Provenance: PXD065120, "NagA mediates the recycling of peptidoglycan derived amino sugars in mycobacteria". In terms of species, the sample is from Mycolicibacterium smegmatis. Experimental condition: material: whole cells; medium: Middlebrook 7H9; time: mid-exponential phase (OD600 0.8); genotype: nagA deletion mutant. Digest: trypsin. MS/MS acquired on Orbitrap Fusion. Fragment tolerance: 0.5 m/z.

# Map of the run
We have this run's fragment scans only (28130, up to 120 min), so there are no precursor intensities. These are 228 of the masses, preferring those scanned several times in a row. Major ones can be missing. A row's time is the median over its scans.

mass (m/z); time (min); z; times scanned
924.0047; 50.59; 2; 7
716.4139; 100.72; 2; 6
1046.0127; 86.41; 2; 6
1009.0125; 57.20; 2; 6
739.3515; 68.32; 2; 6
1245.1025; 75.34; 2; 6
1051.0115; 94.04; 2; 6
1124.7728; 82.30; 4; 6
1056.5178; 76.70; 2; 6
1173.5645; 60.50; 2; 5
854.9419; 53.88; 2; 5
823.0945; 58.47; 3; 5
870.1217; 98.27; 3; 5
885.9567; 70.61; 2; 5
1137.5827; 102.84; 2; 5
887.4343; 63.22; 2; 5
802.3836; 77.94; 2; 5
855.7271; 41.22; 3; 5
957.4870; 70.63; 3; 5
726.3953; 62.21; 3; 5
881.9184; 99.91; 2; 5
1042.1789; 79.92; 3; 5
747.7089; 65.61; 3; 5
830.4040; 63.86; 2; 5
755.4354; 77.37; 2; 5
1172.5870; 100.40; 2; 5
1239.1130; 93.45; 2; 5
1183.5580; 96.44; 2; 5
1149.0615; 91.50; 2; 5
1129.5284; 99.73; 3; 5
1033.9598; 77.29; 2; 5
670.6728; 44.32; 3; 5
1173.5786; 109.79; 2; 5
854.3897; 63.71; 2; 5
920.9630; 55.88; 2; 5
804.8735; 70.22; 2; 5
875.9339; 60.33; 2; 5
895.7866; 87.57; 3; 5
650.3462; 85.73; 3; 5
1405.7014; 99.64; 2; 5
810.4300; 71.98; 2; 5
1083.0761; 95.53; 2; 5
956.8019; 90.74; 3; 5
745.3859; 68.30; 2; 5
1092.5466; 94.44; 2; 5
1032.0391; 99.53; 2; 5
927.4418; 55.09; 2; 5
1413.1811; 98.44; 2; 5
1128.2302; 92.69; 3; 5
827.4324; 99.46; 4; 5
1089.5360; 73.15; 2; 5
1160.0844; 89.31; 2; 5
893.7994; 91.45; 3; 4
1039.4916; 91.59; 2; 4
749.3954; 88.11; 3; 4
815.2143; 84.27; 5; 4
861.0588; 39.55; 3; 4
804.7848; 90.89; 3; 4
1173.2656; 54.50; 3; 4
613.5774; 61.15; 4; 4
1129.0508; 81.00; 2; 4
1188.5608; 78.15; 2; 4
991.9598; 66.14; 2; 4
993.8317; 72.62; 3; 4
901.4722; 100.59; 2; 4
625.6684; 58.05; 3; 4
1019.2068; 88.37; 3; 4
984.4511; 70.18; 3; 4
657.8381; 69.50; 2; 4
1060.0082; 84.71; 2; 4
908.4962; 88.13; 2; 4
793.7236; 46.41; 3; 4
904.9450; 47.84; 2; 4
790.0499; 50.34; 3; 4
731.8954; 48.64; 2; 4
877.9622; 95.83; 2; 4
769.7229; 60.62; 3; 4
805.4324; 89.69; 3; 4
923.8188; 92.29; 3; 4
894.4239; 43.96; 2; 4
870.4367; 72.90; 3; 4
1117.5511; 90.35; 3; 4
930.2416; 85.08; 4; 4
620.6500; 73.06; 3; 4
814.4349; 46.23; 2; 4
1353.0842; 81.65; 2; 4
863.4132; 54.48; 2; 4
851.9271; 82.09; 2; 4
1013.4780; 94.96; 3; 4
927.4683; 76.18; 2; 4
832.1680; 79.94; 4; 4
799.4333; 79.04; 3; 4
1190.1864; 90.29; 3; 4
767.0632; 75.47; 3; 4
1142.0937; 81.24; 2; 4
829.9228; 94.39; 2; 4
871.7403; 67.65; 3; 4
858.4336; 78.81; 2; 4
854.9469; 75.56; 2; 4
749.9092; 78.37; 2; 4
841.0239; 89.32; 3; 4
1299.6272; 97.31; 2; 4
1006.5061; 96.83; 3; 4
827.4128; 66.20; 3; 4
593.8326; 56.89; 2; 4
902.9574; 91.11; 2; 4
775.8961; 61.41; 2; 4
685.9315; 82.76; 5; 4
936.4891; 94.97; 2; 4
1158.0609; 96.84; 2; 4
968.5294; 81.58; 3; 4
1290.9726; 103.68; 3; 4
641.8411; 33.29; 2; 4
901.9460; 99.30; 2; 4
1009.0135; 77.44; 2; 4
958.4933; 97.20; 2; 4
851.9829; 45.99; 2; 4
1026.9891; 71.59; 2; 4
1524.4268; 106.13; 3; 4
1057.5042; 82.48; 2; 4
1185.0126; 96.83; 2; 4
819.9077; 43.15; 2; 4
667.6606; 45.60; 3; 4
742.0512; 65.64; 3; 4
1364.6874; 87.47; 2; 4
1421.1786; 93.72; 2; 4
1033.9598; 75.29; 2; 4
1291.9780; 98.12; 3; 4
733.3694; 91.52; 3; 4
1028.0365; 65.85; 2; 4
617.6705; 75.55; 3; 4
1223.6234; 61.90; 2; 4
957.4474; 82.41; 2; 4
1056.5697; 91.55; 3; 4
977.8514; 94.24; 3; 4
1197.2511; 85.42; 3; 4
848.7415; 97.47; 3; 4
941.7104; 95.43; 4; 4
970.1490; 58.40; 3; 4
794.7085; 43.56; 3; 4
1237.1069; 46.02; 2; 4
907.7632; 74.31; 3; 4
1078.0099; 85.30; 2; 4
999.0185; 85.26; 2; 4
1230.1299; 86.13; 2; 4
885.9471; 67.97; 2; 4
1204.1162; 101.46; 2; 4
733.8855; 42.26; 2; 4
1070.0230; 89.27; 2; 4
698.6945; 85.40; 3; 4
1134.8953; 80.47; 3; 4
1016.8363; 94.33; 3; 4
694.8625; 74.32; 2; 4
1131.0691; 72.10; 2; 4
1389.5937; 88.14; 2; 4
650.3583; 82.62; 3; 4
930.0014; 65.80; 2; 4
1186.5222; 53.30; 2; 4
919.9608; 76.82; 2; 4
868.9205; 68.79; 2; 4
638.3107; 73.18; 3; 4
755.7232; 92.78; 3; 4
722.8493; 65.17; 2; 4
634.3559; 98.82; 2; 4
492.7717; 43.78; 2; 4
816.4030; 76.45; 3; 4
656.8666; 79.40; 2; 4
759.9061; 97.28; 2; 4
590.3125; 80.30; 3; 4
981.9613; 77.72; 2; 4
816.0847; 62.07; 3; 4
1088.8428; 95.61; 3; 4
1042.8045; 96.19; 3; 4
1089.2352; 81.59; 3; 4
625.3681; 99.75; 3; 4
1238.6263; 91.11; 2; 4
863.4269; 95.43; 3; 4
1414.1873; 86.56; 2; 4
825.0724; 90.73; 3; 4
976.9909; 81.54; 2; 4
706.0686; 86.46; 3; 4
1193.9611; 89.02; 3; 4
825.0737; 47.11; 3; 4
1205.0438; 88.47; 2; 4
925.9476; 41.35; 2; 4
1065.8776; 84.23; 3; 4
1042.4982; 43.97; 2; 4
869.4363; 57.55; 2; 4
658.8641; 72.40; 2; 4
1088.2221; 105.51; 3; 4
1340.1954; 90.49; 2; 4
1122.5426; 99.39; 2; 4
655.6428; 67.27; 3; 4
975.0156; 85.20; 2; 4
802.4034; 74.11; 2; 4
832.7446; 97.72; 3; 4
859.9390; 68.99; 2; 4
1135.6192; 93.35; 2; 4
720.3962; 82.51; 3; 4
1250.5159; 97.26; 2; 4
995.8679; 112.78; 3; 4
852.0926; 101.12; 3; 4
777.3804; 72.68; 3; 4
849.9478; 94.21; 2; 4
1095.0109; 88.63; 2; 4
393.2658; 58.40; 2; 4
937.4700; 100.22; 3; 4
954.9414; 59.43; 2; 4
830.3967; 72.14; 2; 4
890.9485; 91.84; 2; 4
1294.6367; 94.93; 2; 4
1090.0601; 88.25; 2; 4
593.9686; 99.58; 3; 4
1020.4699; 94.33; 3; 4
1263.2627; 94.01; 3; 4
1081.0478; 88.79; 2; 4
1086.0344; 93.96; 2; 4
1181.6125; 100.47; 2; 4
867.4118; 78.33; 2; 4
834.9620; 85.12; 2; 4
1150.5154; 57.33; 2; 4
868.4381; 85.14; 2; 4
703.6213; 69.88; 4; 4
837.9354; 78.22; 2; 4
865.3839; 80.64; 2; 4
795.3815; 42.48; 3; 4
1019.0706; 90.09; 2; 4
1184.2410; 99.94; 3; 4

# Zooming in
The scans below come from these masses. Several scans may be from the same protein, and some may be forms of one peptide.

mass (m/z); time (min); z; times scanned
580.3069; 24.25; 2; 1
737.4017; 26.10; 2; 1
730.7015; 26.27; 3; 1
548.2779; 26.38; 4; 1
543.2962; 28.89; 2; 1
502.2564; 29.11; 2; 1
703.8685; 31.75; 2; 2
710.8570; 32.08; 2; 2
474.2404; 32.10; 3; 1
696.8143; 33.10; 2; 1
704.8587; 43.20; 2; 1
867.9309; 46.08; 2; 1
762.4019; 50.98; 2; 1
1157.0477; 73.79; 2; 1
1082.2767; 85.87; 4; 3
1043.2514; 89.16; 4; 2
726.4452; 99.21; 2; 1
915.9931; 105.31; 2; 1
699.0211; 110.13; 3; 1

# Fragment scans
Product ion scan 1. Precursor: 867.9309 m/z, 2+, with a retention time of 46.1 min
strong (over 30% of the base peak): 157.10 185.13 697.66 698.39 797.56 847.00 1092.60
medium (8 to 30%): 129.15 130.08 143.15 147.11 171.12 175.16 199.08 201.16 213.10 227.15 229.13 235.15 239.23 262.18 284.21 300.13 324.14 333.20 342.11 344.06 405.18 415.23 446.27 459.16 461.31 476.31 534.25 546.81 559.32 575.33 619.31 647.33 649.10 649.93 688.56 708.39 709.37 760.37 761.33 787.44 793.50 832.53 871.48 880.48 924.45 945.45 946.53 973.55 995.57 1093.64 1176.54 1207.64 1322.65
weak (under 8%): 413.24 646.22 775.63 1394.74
Match: IAVEDDPDSPHLLADK - 0.99
From: Hydrolase (MSMEG_2669, A0QVR8)
Matched peaks: 129.15 [y1-18] | 147.11 [y1] | 157.10 [a2] | 185.13 [b2] | 262.18 [y2] | 284.21 [b3] | 333.20 [y3] | 413.24 [b4] | 446.27 [y4] | 546.81 [y10^2+] | 559.32 [y5] | 793.50 [y7] | 880.48 [y8] | 924.45 [b9-18] | 995.57 [y9] | 1092.60 [y10] | 1093.64 [y10 13C] | 1176.54 [b11] | 1207.64 [y11] | 1322.65 [y12]

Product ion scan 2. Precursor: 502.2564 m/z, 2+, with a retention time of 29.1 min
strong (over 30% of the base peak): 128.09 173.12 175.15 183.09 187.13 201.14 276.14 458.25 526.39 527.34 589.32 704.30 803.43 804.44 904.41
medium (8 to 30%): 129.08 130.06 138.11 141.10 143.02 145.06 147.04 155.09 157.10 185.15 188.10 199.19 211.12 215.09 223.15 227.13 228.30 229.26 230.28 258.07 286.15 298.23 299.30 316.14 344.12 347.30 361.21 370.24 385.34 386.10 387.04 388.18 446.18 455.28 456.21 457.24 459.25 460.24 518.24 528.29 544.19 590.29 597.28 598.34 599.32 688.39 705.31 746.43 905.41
Match: VTVDEVADR - 0.99
From: Octanoyltransferase (lipB, A0R074)
Matched peaks: 157.10 [y1-18] | 173.12 [a2] | 175.15 [y1] | 183.09 [b2-18] | 201.14 [b2] | 361.21 [y3] | 460.24 [y4] | 544.19 [b5] | 589.32 [y5] | 590.29 [y5 13C] | 704.30 [y6] | 705.31 [y6 13C] | 803.43 [y7] | 804.44 [y7 13C] | 904.41 [y8] | 905.41 [y8 13C]

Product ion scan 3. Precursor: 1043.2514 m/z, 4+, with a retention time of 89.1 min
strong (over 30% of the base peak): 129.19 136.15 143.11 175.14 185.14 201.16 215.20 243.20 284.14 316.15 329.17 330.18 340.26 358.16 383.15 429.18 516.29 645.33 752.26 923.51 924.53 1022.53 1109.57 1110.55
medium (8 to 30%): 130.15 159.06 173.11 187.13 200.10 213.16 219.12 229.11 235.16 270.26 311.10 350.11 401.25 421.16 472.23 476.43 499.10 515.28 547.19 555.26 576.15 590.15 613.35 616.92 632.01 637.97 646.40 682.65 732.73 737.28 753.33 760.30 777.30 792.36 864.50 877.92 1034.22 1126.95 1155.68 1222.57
Match: LEDALSGASVEHTIEFYPAGHGFAVPDHLSVYDEAAAQR - 0.90
From: Hydrolase (MSMEG_2669, A0QVR8)
Matched peaks: 136.15 [Y immonium] | 175.14 [y1] | 215.20 [a2] | 243.20 [b2] | 358.16 [b3] | 401.25 [a4] | 429.18 [b4] | 516.29 [y5] | 555.26 [y10^2+] | 645.33 [y6] | 760.30 [y7] | 923.51 [y8] | 1022.53 [y9] | 1109.57 [y10] | 1110.55 [y10 13C] | 1222.57 [y11]

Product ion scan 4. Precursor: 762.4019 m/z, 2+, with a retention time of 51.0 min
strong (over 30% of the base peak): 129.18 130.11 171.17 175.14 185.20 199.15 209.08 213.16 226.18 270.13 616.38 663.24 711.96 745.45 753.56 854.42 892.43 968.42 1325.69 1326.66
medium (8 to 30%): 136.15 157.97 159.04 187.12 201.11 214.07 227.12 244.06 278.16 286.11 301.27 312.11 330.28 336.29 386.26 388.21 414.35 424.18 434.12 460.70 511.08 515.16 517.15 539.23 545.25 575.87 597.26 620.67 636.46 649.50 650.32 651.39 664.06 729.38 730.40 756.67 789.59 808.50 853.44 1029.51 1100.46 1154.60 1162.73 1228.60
Match: TPPGAAHYLAAAIDR - 0.99
From: Arginine repressor (argR, I7GAG3)
Matched peaks: 136.15 [Y immonium] | 171.17 [a2] | 175.14 [y1] | 199.15 [b2] | 278.16 [b3-18] | 386.26 [y3-17] | 424.18 [b5] | 545.25 [y5] | 616.38 [y6] | 663.24 [y13^2+] | 711.96 [y14^2+] | 729.38 [y7] | 753.56 [p-18^2+] | 892.43 [y8] | 1029.51 [y9] | 1100.46 [y10] | 1154.60 [y11-17] | 1228.60 [y12] | 1325.69 [y13] | 1326.66 [y13 13C]

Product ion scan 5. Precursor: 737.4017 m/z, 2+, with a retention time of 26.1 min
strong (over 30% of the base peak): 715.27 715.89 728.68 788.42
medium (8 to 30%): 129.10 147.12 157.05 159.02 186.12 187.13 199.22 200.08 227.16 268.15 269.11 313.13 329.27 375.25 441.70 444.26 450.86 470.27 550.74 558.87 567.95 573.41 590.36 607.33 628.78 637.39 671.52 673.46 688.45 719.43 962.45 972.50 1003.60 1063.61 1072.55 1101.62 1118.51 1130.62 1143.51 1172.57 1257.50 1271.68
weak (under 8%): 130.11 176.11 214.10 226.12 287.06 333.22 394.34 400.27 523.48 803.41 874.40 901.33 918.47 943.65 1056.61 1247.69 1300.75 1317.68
Match: LIIATAHFHHGEK - 0.99
From: Universal stress protein family protein, putative (MSMEG_3308, A0QXH9)
Matched peaks: 129.10 [y1-18] | 147.12 [y1] | 199.22 [a2] | 227.16 [b2] | 333.22 [y3] | 394.34 [b4-17] | 470.27 [y4] | 523.48 [y9-18^2+] | 567.95 [y10^2+] | 590.36 [y5-17] | 607.33 [y5] | 728.68 [p-18^2+] | 874.40 [y7-17] | 962.45 [y8] | 1063.61 [y9] | 1247.69 [y11]

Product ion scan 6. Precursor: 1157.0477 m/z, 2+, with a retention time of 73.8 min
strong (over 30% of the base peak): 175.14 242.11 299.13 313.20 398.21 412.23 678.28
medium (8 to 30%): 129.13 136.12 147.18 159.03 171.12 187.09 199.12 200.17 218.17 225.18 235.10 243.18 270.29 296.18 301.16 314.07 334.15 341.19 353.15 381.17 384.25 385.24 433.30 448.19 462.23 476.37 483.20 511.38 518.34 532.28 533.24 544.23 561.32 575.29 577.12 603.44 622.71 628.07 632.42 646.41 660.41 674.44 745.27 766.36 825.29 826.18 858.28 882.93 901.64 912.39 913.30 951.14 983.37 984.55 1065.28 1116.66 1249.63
Match: IQAVVYVAGAENDASFTEDDAK - 0.99
From: Hydrolase (MSMEG_2669, A0QVR8)
Matched peaks: 129.13 [y1-18] | 136.12 [Y immonium] | 147.18 [y1] | 200.17 [y2-18] | 218.17 [y2] | 225.18 [b2-17] | 242.11 [b2] | 296.18 [b3-17] | 313.20 [b3] | 384.25 [a4] | 412.23 [b4] | 448.19 [y4] | 511.38 [b5] | 577.12 [y5] | 646.41 [a6] | 674.44 [b6] | 678.28 [y6] | 825.29 [y7] | 826.18 [y7 13C] | 901.64 [b9] | 912.39 [y8] | 913.30 [y8 13C] | 983.37 [y9] | 984.55 [y9 13C]

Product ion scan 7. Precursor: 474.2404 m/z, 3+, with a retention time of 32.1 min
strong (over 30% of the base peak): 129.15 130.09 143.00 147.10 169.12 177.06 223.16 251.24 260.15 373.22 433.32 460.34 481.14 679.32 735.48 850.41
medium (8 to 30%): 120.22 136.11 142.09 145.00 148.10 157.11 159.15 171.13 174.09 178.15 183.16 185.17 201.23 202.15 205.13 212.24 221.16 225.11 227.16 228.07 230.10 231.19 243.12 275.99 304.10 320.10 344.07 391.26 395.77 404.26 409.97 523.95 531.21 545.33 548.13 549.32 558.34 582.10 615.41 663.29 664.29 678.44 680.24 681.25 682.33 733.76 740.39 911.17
Match: HLDDVTHEVDIK - 0.99
From: Alcohol dehydrogenase (MSMEG_2079, A0QU52)
Matched peaks: 129.15 [y1-18] | 147.10 [y1] | 223.16 [a2] | 243.12 [y2-17] | 251.24 [b2] | 260.15 [y2] | 409.97 [b7^2+] | 481.14 [b4] | 523.95 [b9^2+] | 681.25 [b6] | 740.39 [y6]

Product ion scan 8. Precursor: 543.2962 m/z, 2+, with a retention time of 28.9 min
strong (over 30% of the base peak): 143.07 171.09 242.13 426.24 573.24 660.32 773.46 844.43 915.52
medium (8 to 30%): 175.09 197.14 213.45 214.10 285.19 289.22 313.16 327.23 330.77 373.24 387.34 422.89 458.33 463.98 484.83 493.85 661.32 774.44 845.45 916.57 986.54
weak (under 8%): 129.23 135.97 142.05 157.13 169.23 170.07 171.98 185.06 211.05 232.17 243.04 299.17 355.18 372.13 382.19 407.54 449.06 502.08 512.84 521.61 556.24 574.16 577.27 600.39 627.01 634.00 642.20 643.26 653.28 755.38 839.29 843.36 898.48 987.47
Match: VAAALSFHGGR - 0.99
From: Hydrolase (MSMEG_2669, A0QVR8)
Matched peaks: 143.07 [a2] | 157.13 [y1-18] | 171.09 [b2] | 175.09 [y1] | 214.10 [a3 or y2-18] | 232.17 [y2] | 242.13 [b3] | 285.19 [a4] | 289.22 [y3] | 313.16 [b4] | 330.77 [y6^2+] | 387.34 [y7^2+] | 422.89 [y8^2+] | 426.24 [y4 or b5] | 458.33 [y9^2+] | 484.83 [y10-18^2+] | 493.85 [y10^2+] | 556.24 [y5-17] | 573.24 [y5] | 574.16 [y5 13C] | 660.32 [y6] | 661.32 [y6 13C] | 755.38 [y7-18] | 773.46 [y7] | 774.44 [y7 13C] | 844.43 [y8] | 845.45 [y8 13C] | 898.48 [y9-17] | 915.52 [y9] | 916.57 [y9 13C] | 986.54 [y10] | 987.47 [y10 13C]

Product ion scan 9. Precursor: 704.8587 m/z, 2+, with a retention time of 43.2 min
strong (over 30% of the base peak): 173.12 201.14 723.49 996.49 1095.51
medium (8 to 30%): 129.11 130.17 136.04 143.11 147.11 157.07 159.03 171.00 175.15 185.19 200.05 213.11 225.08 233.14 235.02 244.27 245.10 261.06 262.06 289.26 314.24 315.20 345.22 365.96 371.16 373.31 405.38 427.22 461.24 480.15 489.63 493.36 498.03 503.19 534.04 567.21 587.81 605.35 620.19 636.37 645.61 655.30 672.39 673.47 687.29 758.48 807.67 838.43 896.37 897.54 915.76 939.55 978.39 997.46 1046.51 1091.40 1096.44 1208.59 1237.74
Match: TVIVGTDGSVSSMR - 0.98
From: Universal stress protein family protein, putative (MSMEG_3308, A0QXH9)
Matched peaks: 157.07 [y1-18] | 173.12 [a2] | 175.15 [y1] | 201.14 [b2] | 314.24 [b3] | 480.15 [y4] | 723.49 [y7] | 838.43 [y8] | 939.55 [y9] | 996.49 [y10] | 997.46 [y10 13C] | 1095.51 [y11] | 1096.44 [y11 13C] | 1208.59 [y12]

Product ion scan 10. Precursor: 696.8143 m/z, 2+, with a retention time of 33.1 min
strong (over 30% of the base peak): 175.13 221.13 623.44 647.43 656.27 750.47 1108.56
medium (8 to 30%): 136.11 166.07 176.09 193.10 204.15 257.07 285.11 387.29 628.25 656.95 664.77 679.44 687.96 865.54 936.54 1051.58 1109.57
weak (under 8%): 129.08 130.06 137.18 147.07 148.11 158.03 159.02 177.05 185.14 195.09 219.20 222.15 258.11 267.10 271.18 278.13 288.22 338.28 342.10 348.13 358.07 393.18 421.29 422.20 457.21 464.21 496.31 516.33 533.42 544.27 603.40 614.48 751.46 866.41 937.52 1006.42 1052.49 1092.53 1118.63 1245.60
Match: M[Oxidation]HGDADAYEVLR - 0.99
From: Universal stress protein family protein, putative (MSMEG_3308, A0QXH9)
Matched peaks: 136.11 [Y immonium] | 175.13 [y1] | 257.07 [a2] | 267.10 [b2-18] | 271.18 [y2-17] | 285.11 [b2] | 288.22 [y2] | 342.10 [b3] | 387.29 [y3] | 457.21 [b4] | 516.33 [y4] | 623.44 [y11^2+] | 679.44 [y5] | 687.96 [p-18^2+] | 750.47 [y6] | 751.46 [y6 13C] | 865.54 [y7] | 866.41 [y7 13C] | 936.54 [y8] | 937.52 [y8 13C] | 1006.42 [b9] | 1051.58 [y9] | 1052.49 [y9 13C] | 1108.56 [y10] | 1109.57 [y10 13C] | 1245.60 [y11]

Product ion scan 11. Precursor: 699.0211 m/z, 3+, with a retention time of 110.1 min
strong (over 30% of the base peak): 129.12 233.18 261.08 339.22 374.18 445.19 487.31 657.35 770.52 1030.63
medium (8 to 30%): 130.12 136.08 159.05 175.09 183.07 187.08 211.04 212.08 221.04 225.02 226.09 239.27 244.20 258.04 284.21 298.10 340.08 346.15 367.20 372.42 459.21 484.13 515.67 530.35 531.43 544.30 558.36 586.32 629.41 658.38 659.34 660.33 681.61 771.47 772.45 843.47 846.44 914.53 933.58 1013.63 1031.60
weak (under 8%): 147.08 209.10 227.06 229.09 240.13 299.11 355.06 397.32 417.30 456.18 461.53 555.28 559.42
Match: EGAAIGTAGFTAAMSVEAITAR - 0.90
From: Alcohol dehydrogenase (MSMEG_2079, A0QU52)
Matched peaks: 159.05 [a2] | 175.09 [y1] | 187.08 [b2] | 229.09 [y2-17] | 258.04 [b3] | 531.43 [y5] | 846.44 [y8]

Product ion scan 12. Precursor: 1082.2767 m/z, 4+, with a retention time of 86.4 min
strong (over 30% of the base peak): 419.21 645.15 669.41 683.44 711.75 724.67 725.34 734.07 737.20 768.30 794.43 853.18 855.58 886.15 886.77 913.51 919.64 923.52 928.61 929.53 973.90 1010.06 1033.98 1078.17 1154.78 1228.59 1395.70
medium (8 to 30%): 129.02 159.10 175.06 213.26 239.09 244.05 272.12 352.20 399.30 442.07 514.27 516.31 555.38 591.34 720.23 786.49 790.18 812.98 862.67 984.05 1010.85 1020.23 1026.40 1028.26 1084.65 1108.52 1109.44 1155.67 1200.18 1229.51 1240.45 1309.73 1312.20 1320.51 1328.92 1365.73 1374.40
Compared with scan 3, this peptide measures about 156.10 Da heavier. The peaks in common include scan 3's y1, y5, y6, y8, y10 and y10^2+. Moved by the same mass: that scan's b2 to 399.30 (b3 here), b3 to 514.27 (b4 here).
Match: RLEDALSGASVEHTIEFYPAGHGFAVPDHLSVYDEAAAQR - 0.99
From: Hydrolase (MSMEG_2669, A0QVR8)
Matched peaks: 129.02 [a1] | 175.06 [y1] | 399.30 [b3] | 514.27 [b4] | 516.31 [y5] | 555.38 [y10^2+] | 645.15 [y6] | 683.44 [b13^2+] | 734.07 [b14^2+] | 786.49 [y14^2+] | 794.43 [b22^3+] | 886.15 [b25^3+] | 913.51 [b9] | 923.52 [y8] | 928.61 [b17^2+] | 1010.06 [b18^2+] | 1078.17 [p-18^4+] | 1109.44 [y10] | 1154.78 [y22^2+] | 1228.59 [b12] | 1229.51 [b12 13C] | 1309.73 [y24^2+] | 1328.92 [b25^2+] | 1365.73 [b13] | 1374.40 [y25^2+]

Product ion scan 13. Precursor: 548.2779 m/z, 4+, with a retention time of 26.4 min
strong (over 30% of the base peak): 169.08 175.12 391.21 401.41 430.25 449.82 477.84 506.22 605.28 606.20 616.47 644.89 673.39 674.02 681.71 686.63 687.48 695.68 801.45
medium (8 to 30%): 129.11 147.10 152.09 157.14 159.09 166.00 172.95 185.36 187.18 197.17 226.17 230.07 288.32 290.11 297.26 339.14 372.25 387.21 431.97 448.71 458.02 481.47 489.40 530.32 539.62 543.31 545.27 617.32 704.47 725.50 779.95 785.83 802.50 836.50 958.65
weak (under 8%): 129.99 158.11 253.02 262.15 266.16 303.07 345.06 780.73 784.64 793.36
Match: RTEPHERPLDGTPVVDTDR - 0.99
From: Octanoyltransferase (lipB, A0R074)
Matched peaks: 129.11 [a1] | 157.14 [y1-18] | 175.12 [y1] | 290.11 [y2] | 303.07 [y5^2+] | 387.21 [b3] | 391.21 [y3] | 401.41 [y7^2+] | 430.25 [b11^3+] | 506.22 [y4] | 605.28 [y5] | 606.20 [y5 13C] | 616.47 [b10^2+] | 644.89 [b11^2+] | 695.68 [b12^2+] | 704.47 [y6] | 784.64 [b14-18^2+] | 785.83 [y14^2+] | 793.36 [b14^2+] | 801.45 [y7] | 802.50 [y7 13C]

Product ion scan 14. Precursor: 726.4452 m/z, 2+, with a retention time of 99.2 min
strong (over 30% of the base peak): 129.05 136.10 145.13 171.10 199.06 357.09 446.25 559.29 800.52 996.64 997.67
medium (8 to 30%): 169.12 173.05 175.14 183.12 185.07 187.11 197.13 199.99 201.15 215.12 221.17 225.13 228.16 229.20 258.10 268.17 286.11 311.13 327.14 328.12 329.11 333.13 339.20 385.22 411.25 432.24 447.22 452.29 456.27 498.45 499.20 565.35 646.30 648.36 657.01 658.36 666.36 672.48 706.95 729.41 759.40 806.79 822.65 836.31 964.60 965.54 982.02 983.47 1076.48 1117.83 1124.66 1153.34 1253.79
Match: VVEGAPVAALLTLAK - 0.99
From: Universal stress protein family protein, putative (MSMEG_3308, A0QXH9)
Matched peaks: 129.05 [y1-18] | 171.10 [a2] | 199.06 [b2] | 201.15 [y2-17] | 385.22 [b4] | 432.24 [y4] | 456.27 [b5] | 658.36 [y6] | 729.41 [y7] | 800.52 [y8] | 996.64 [y10] | 997.67 [y10 13C] | 1124.66 [y12] | 1253.79 [y13]

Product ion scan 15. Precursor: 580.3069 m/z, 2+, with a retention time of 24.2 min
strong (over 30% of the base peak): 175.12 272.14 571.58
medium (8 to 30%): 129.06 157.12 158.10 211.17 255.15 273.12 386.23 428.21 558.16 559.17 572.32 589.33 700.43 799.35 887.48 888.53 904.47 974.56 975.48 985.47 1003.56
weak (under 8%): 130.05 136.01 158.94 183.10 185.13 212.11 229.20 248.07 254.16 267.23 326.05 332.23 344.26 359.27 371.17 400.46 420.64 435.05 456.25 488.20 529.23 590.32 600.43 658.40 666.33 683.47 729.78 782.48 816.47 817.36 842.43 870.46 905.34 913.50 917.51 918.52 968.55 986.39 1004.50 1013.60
Compared with scan 2, this peptide measures about 156.10 Da heavier. The peaks in common include that scan's y1, y5 and y8. Shifted by that mass: scan 2's b5 to 700.43 (b6 here).
Match: RVTVDEVADR - 0.99
From: Octanoyltransferase (lipB, A0R074)
Matched peaks: 129.06 [a1] | 157.12 [y1-18] | 175.12 [y1] | 272.14 [y2-18] | 456.25 [b4] | 571.58 [p-18^2+] | 589.33 [y5] | 590.32 [y5 13C] | 700.43 [b6] | 782.48 [b7-17] | 799.35 [b7] | 870.46 [b8] | 887.48 [y8-17] | 888.53 [y8-17 13C] | 904.47 [y8] | 905.34 [y8 13C] | 968.55 [b9-17] | 985.47 [b9] | 986.39 [b9 13C] | 1003.56 [y9] | 1004.50 [y9 13C]

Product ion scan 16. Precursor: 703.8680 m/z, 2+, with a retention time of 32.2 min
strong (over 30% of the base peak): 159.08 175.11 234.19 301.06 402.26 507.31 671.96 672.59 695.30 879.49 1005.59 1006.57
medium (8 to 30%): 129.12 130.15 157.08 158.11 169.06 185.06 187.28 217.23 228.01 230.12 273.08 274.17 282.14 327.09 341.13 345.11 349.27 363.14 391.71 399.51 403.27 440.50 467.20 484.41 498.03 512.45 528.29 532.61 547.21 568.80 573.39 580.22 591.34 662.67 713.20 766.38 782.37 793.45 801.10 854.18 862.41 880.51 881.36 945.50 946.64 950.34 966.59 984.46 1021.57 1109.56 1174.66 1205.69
Match: GGWARPPAPDQVR - 0.99
From: Universal stress protein family protein, putative (MSMEG_3308, A0QXH9)
Matched peaks: 157.08 [y1-18] | 159.08 [W immonium] | 175.11 [y1] | 273.08 [a3] | 274.17 [y2] | 301.06 [b3] | 391.71 [y7^2+] | 402.26 [y3] | 403.27 [y3 13C] | 440.50 [y8^2+] | 528.29 [b5] | 695.30 [p-18^2+] | 782.37 [y7] | 793.45 [b8] | 879.49 [y8] | 880.51 [y8 13C] | 1005.59 [b10]

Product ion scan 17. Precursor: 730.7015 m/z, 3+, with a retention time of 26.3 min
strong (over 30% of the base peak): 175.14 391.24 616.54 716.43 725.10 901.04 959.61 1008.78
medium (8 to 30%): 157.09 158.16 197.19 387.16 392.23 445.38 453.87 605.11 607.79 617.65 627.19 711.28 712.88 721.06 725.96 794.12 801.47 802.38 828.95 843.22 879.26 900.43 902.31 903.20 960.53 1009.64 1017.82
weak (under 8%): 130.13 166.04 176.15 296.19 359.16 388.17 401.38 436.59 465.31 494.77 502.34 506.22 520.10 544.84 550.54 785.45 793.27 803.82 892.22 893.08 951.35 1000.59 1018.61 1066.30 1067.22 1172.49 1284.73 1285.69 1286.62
The same neutral mass as scan 13, at another charge and at about the same time. Shared peaks include that scan's b10^2+, y1, y3, y4, y5, y7, y7^2+ and y14^2+.
Match: RTEPHERPLDGTPVVDTDR - 0.99
From: Octanoyltransferase (lipB, A0R074)
Matched peaks: 157.09 [y1-18] | 158.16 [y1-17] | 175.14 [y1] | 359.16 [a3] | 387.16 [b3] | 388.17 [b3 13C] | 391.24 [y3] | 392.23 [y3 13C] | 401.38 [y7^2+] | 453.87 [b7^2+] | 502.34 [b8^2+] | 506.22 [y4] | 605.11 [y5] | 607.79 [b10-17^2+ or b10-18^2+] | 616.54 [b10^2+] | 721.06 [y13^2+] | 725.10 [p-18^3+] | 785.45 [y14^2+] | 801.47 [y7] | 843.22 [b15^2+] | 900.43 [b16^2+] | 902.31 [y8 or y16^2+] | 951.35 [b17^2+] | 959.61 [y9] | 960.53 [y9 13C] | 1008.78 [b18^2+] | 1017.82 [y18^2+] | 1284.73 [y12]

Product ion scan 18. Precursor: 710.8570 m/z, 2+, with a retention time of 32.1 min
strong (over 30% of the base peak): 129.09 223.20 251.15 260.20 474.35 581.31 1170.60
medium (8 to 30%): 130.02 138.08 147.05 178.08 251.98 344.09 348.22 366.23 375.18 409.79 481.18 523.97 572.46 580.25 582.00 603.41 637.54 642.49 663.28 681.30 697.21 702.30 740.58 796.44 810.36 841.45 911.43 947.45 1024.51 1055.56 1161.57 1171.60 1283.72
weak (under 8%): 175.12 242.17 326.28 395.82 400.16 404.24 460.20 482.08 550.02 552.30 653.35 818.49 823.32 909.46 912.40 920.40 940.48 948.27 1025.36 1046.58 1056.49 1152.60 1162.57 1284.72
Same neutral mass as scan 7, at another charge and at about the same time. The peaks in common include that scan's b2, b4, b6, b7^2+, b9^2+, y1 and y2.
Match: HLDDVTHEVDIK - 0.99
From: Alcohol dehydrogenase (MSMEG_2079, A0QU52)
Matched peaks: 129.09 [y1-18] | 147.05 [y1] | 223.20 [a2] | 242.17 [y2-18] | 251.15 [b2] | 260.20 [y2] | 348.22 [b3-18] | 366.23 [b3] | 375.18 [y3] | 409.79 [b7^2+] | 474.35 [y4] | 481.18 [b4] | 482.08 [b4 13C] | 523.97 [b9^2+] | 552.30 [a5] | 580.25 [b5] | 581.31 [b10^2+] | 603.41 [y5] | 642.49 [y11^2+] | 653.35 [a6] | 663.28 [b6-18] | 681.30 [b6] | 818.49 [b7] | 823.32 [y7-18] | 841.45 [y7] | 940.48 [y8] | 947.45 [b8] | 948.27 [b8 13C] | 1046.58 [b9] | 1055.56 [y9] | 1056.49 [y9 13C] | 1152.60 [y10-18] | 1161.57 [b10] | 1162.57 [b10 13C] | 1170.60 [y10] | 1171.60 [y10 13C] | 1283.72 [y11] | 1284.72 [y11 13C]

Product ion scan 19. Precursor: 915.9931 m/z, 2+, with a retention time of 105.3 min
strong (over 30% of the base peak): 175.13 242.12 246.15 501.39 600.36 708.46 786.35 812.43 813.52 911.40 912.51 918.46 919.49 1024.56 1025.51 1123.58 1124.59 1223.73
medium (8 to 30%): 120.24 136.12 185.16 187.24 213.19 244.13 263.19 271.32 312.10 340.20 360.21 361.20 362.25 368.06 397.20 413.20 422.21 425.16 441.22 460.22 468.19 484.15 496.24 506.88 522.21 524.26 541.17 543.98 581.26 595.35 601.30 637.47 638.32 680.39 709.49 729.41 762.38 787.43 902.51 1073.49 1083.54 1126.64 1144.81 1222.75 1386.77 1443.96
Match: LAGFGYVVLVPDVYYR - 0.99
From: Hydrolase (MSMEG_2669, A0QVR8)
Matched peaks: 120.24 [F immonium] | 136.12 [Y immonium] | 175.13 [y1] | 185.16 [b2] | 242.12 [b3] | 361.20 [a4] | 484.15 [y3-17] | 501.39 [y3] | 581.26 [a6] | 600.36 [y4] | 601.30 [y4 13C] | 680.39 [a7] | 708.46 [b7] | 709.49 [b7 13C] | 812.43 [y6] | 813.52 [y6 13C] | 902.51 [b9-18] | 911.40 [y7] | 912.51 [y7 13C] | 1024.56 [y8] | 1123.58 [y9] | 1222.75 [y10]

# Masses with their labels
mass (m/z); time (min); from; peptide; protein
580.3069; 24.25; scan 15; RVTVDEVADR; lipB
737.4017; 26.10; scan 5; LIIATAHFHHGEK; Universal stress protein family protein, putative (A0QXH9)
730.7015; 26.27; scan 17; RTEPHERPLDGTPVVDTDR; lipB
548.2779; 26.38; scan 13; RTEPHERPLDGTPVVDTDR; lipB
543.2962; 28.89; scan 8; VAAALSFHGGR; Hydrolase (A0QVR8)
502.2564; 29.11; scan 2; VTVDEVADR; lipB
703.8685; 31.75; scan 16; GGWARPPAPDQVR; Universal stress protein family protein, putative (A0QXH9)
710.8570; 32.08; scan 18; HLDDVTHEVDIK; Alcohol dehydrogenase (A0QU52)
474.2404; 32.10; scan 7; HLDDVTHEVDIK; Alcohol dehydrogenase (A0QU52)
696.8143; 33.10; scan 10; M[Oxidation]HGDADAYEVLR; Universal stress protein family protein, putative (A0QXH9)
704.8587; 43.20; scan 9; TVIVGTDGSVSSMR; Universal stress protein family protein, putative (A0QXH9)
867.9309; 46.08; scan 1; IAVEDDPDSPHLLADK; Hydrolase (A0QVR8)
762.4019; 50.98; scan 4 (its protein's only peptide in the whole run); TPPGAAHYLAAAIDR; argR (rests on one peptide)
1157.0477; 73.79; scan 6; IQAVVYVAGAENDASFTEDDAK; Hydrolase (A0QVR8)
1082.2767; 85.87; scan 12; RLEDALSGASVEHTIEFYPAGHGFAVPDHLSVYDEAAAQR; Hydrolase (A0QVR8)
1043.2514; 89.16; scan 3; LEDALSGASVEHTIEFYPAGHGFAVPDHLSVYDEAAAQR; Hydrolase (A0QVR8)
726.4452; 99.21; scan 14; VVEGAPVAALLTLAK; Universal stress protein family protein, putative (A0QXH9)
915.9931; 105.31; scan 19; LAGFGYVVLVPDVYYR; Hydrolase (A0QVR8)
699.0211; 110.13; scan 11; EGAAIGTAGFTAAMSVEAITAR; Alcohol dehydrogenase (A0QU52)

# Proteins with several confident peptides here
- Scans 1, 3, 6, 8, 12 and 19: 6 peptides of Hydrolase (MSMEG_2669, A0QVR8). These scans cover residues 51-66 and 145-233 of its 249 residues.
- Scans 2, 13, 15 and 17: 3 peptides of Octanoyltransferase (lipB, A0R074). These scans cover residues 57-75 and 195-204 of its 228 residues.
- Scans 5, 9, 10, 14 and 16: 5 peptides of Universal stress protein family protein, putative (MSMEG_3308, A0QXH9). These scans cover residues 6-19, 35-60, 75-86 and 104-118 of its 162 residues.
- Scans 7, 11 and 18: 2 peptides of Alcohol dehydrogenase (MSMEG_2079, A0QU52). These scans cover residues 122-143 and 295-306 of its 332 residues.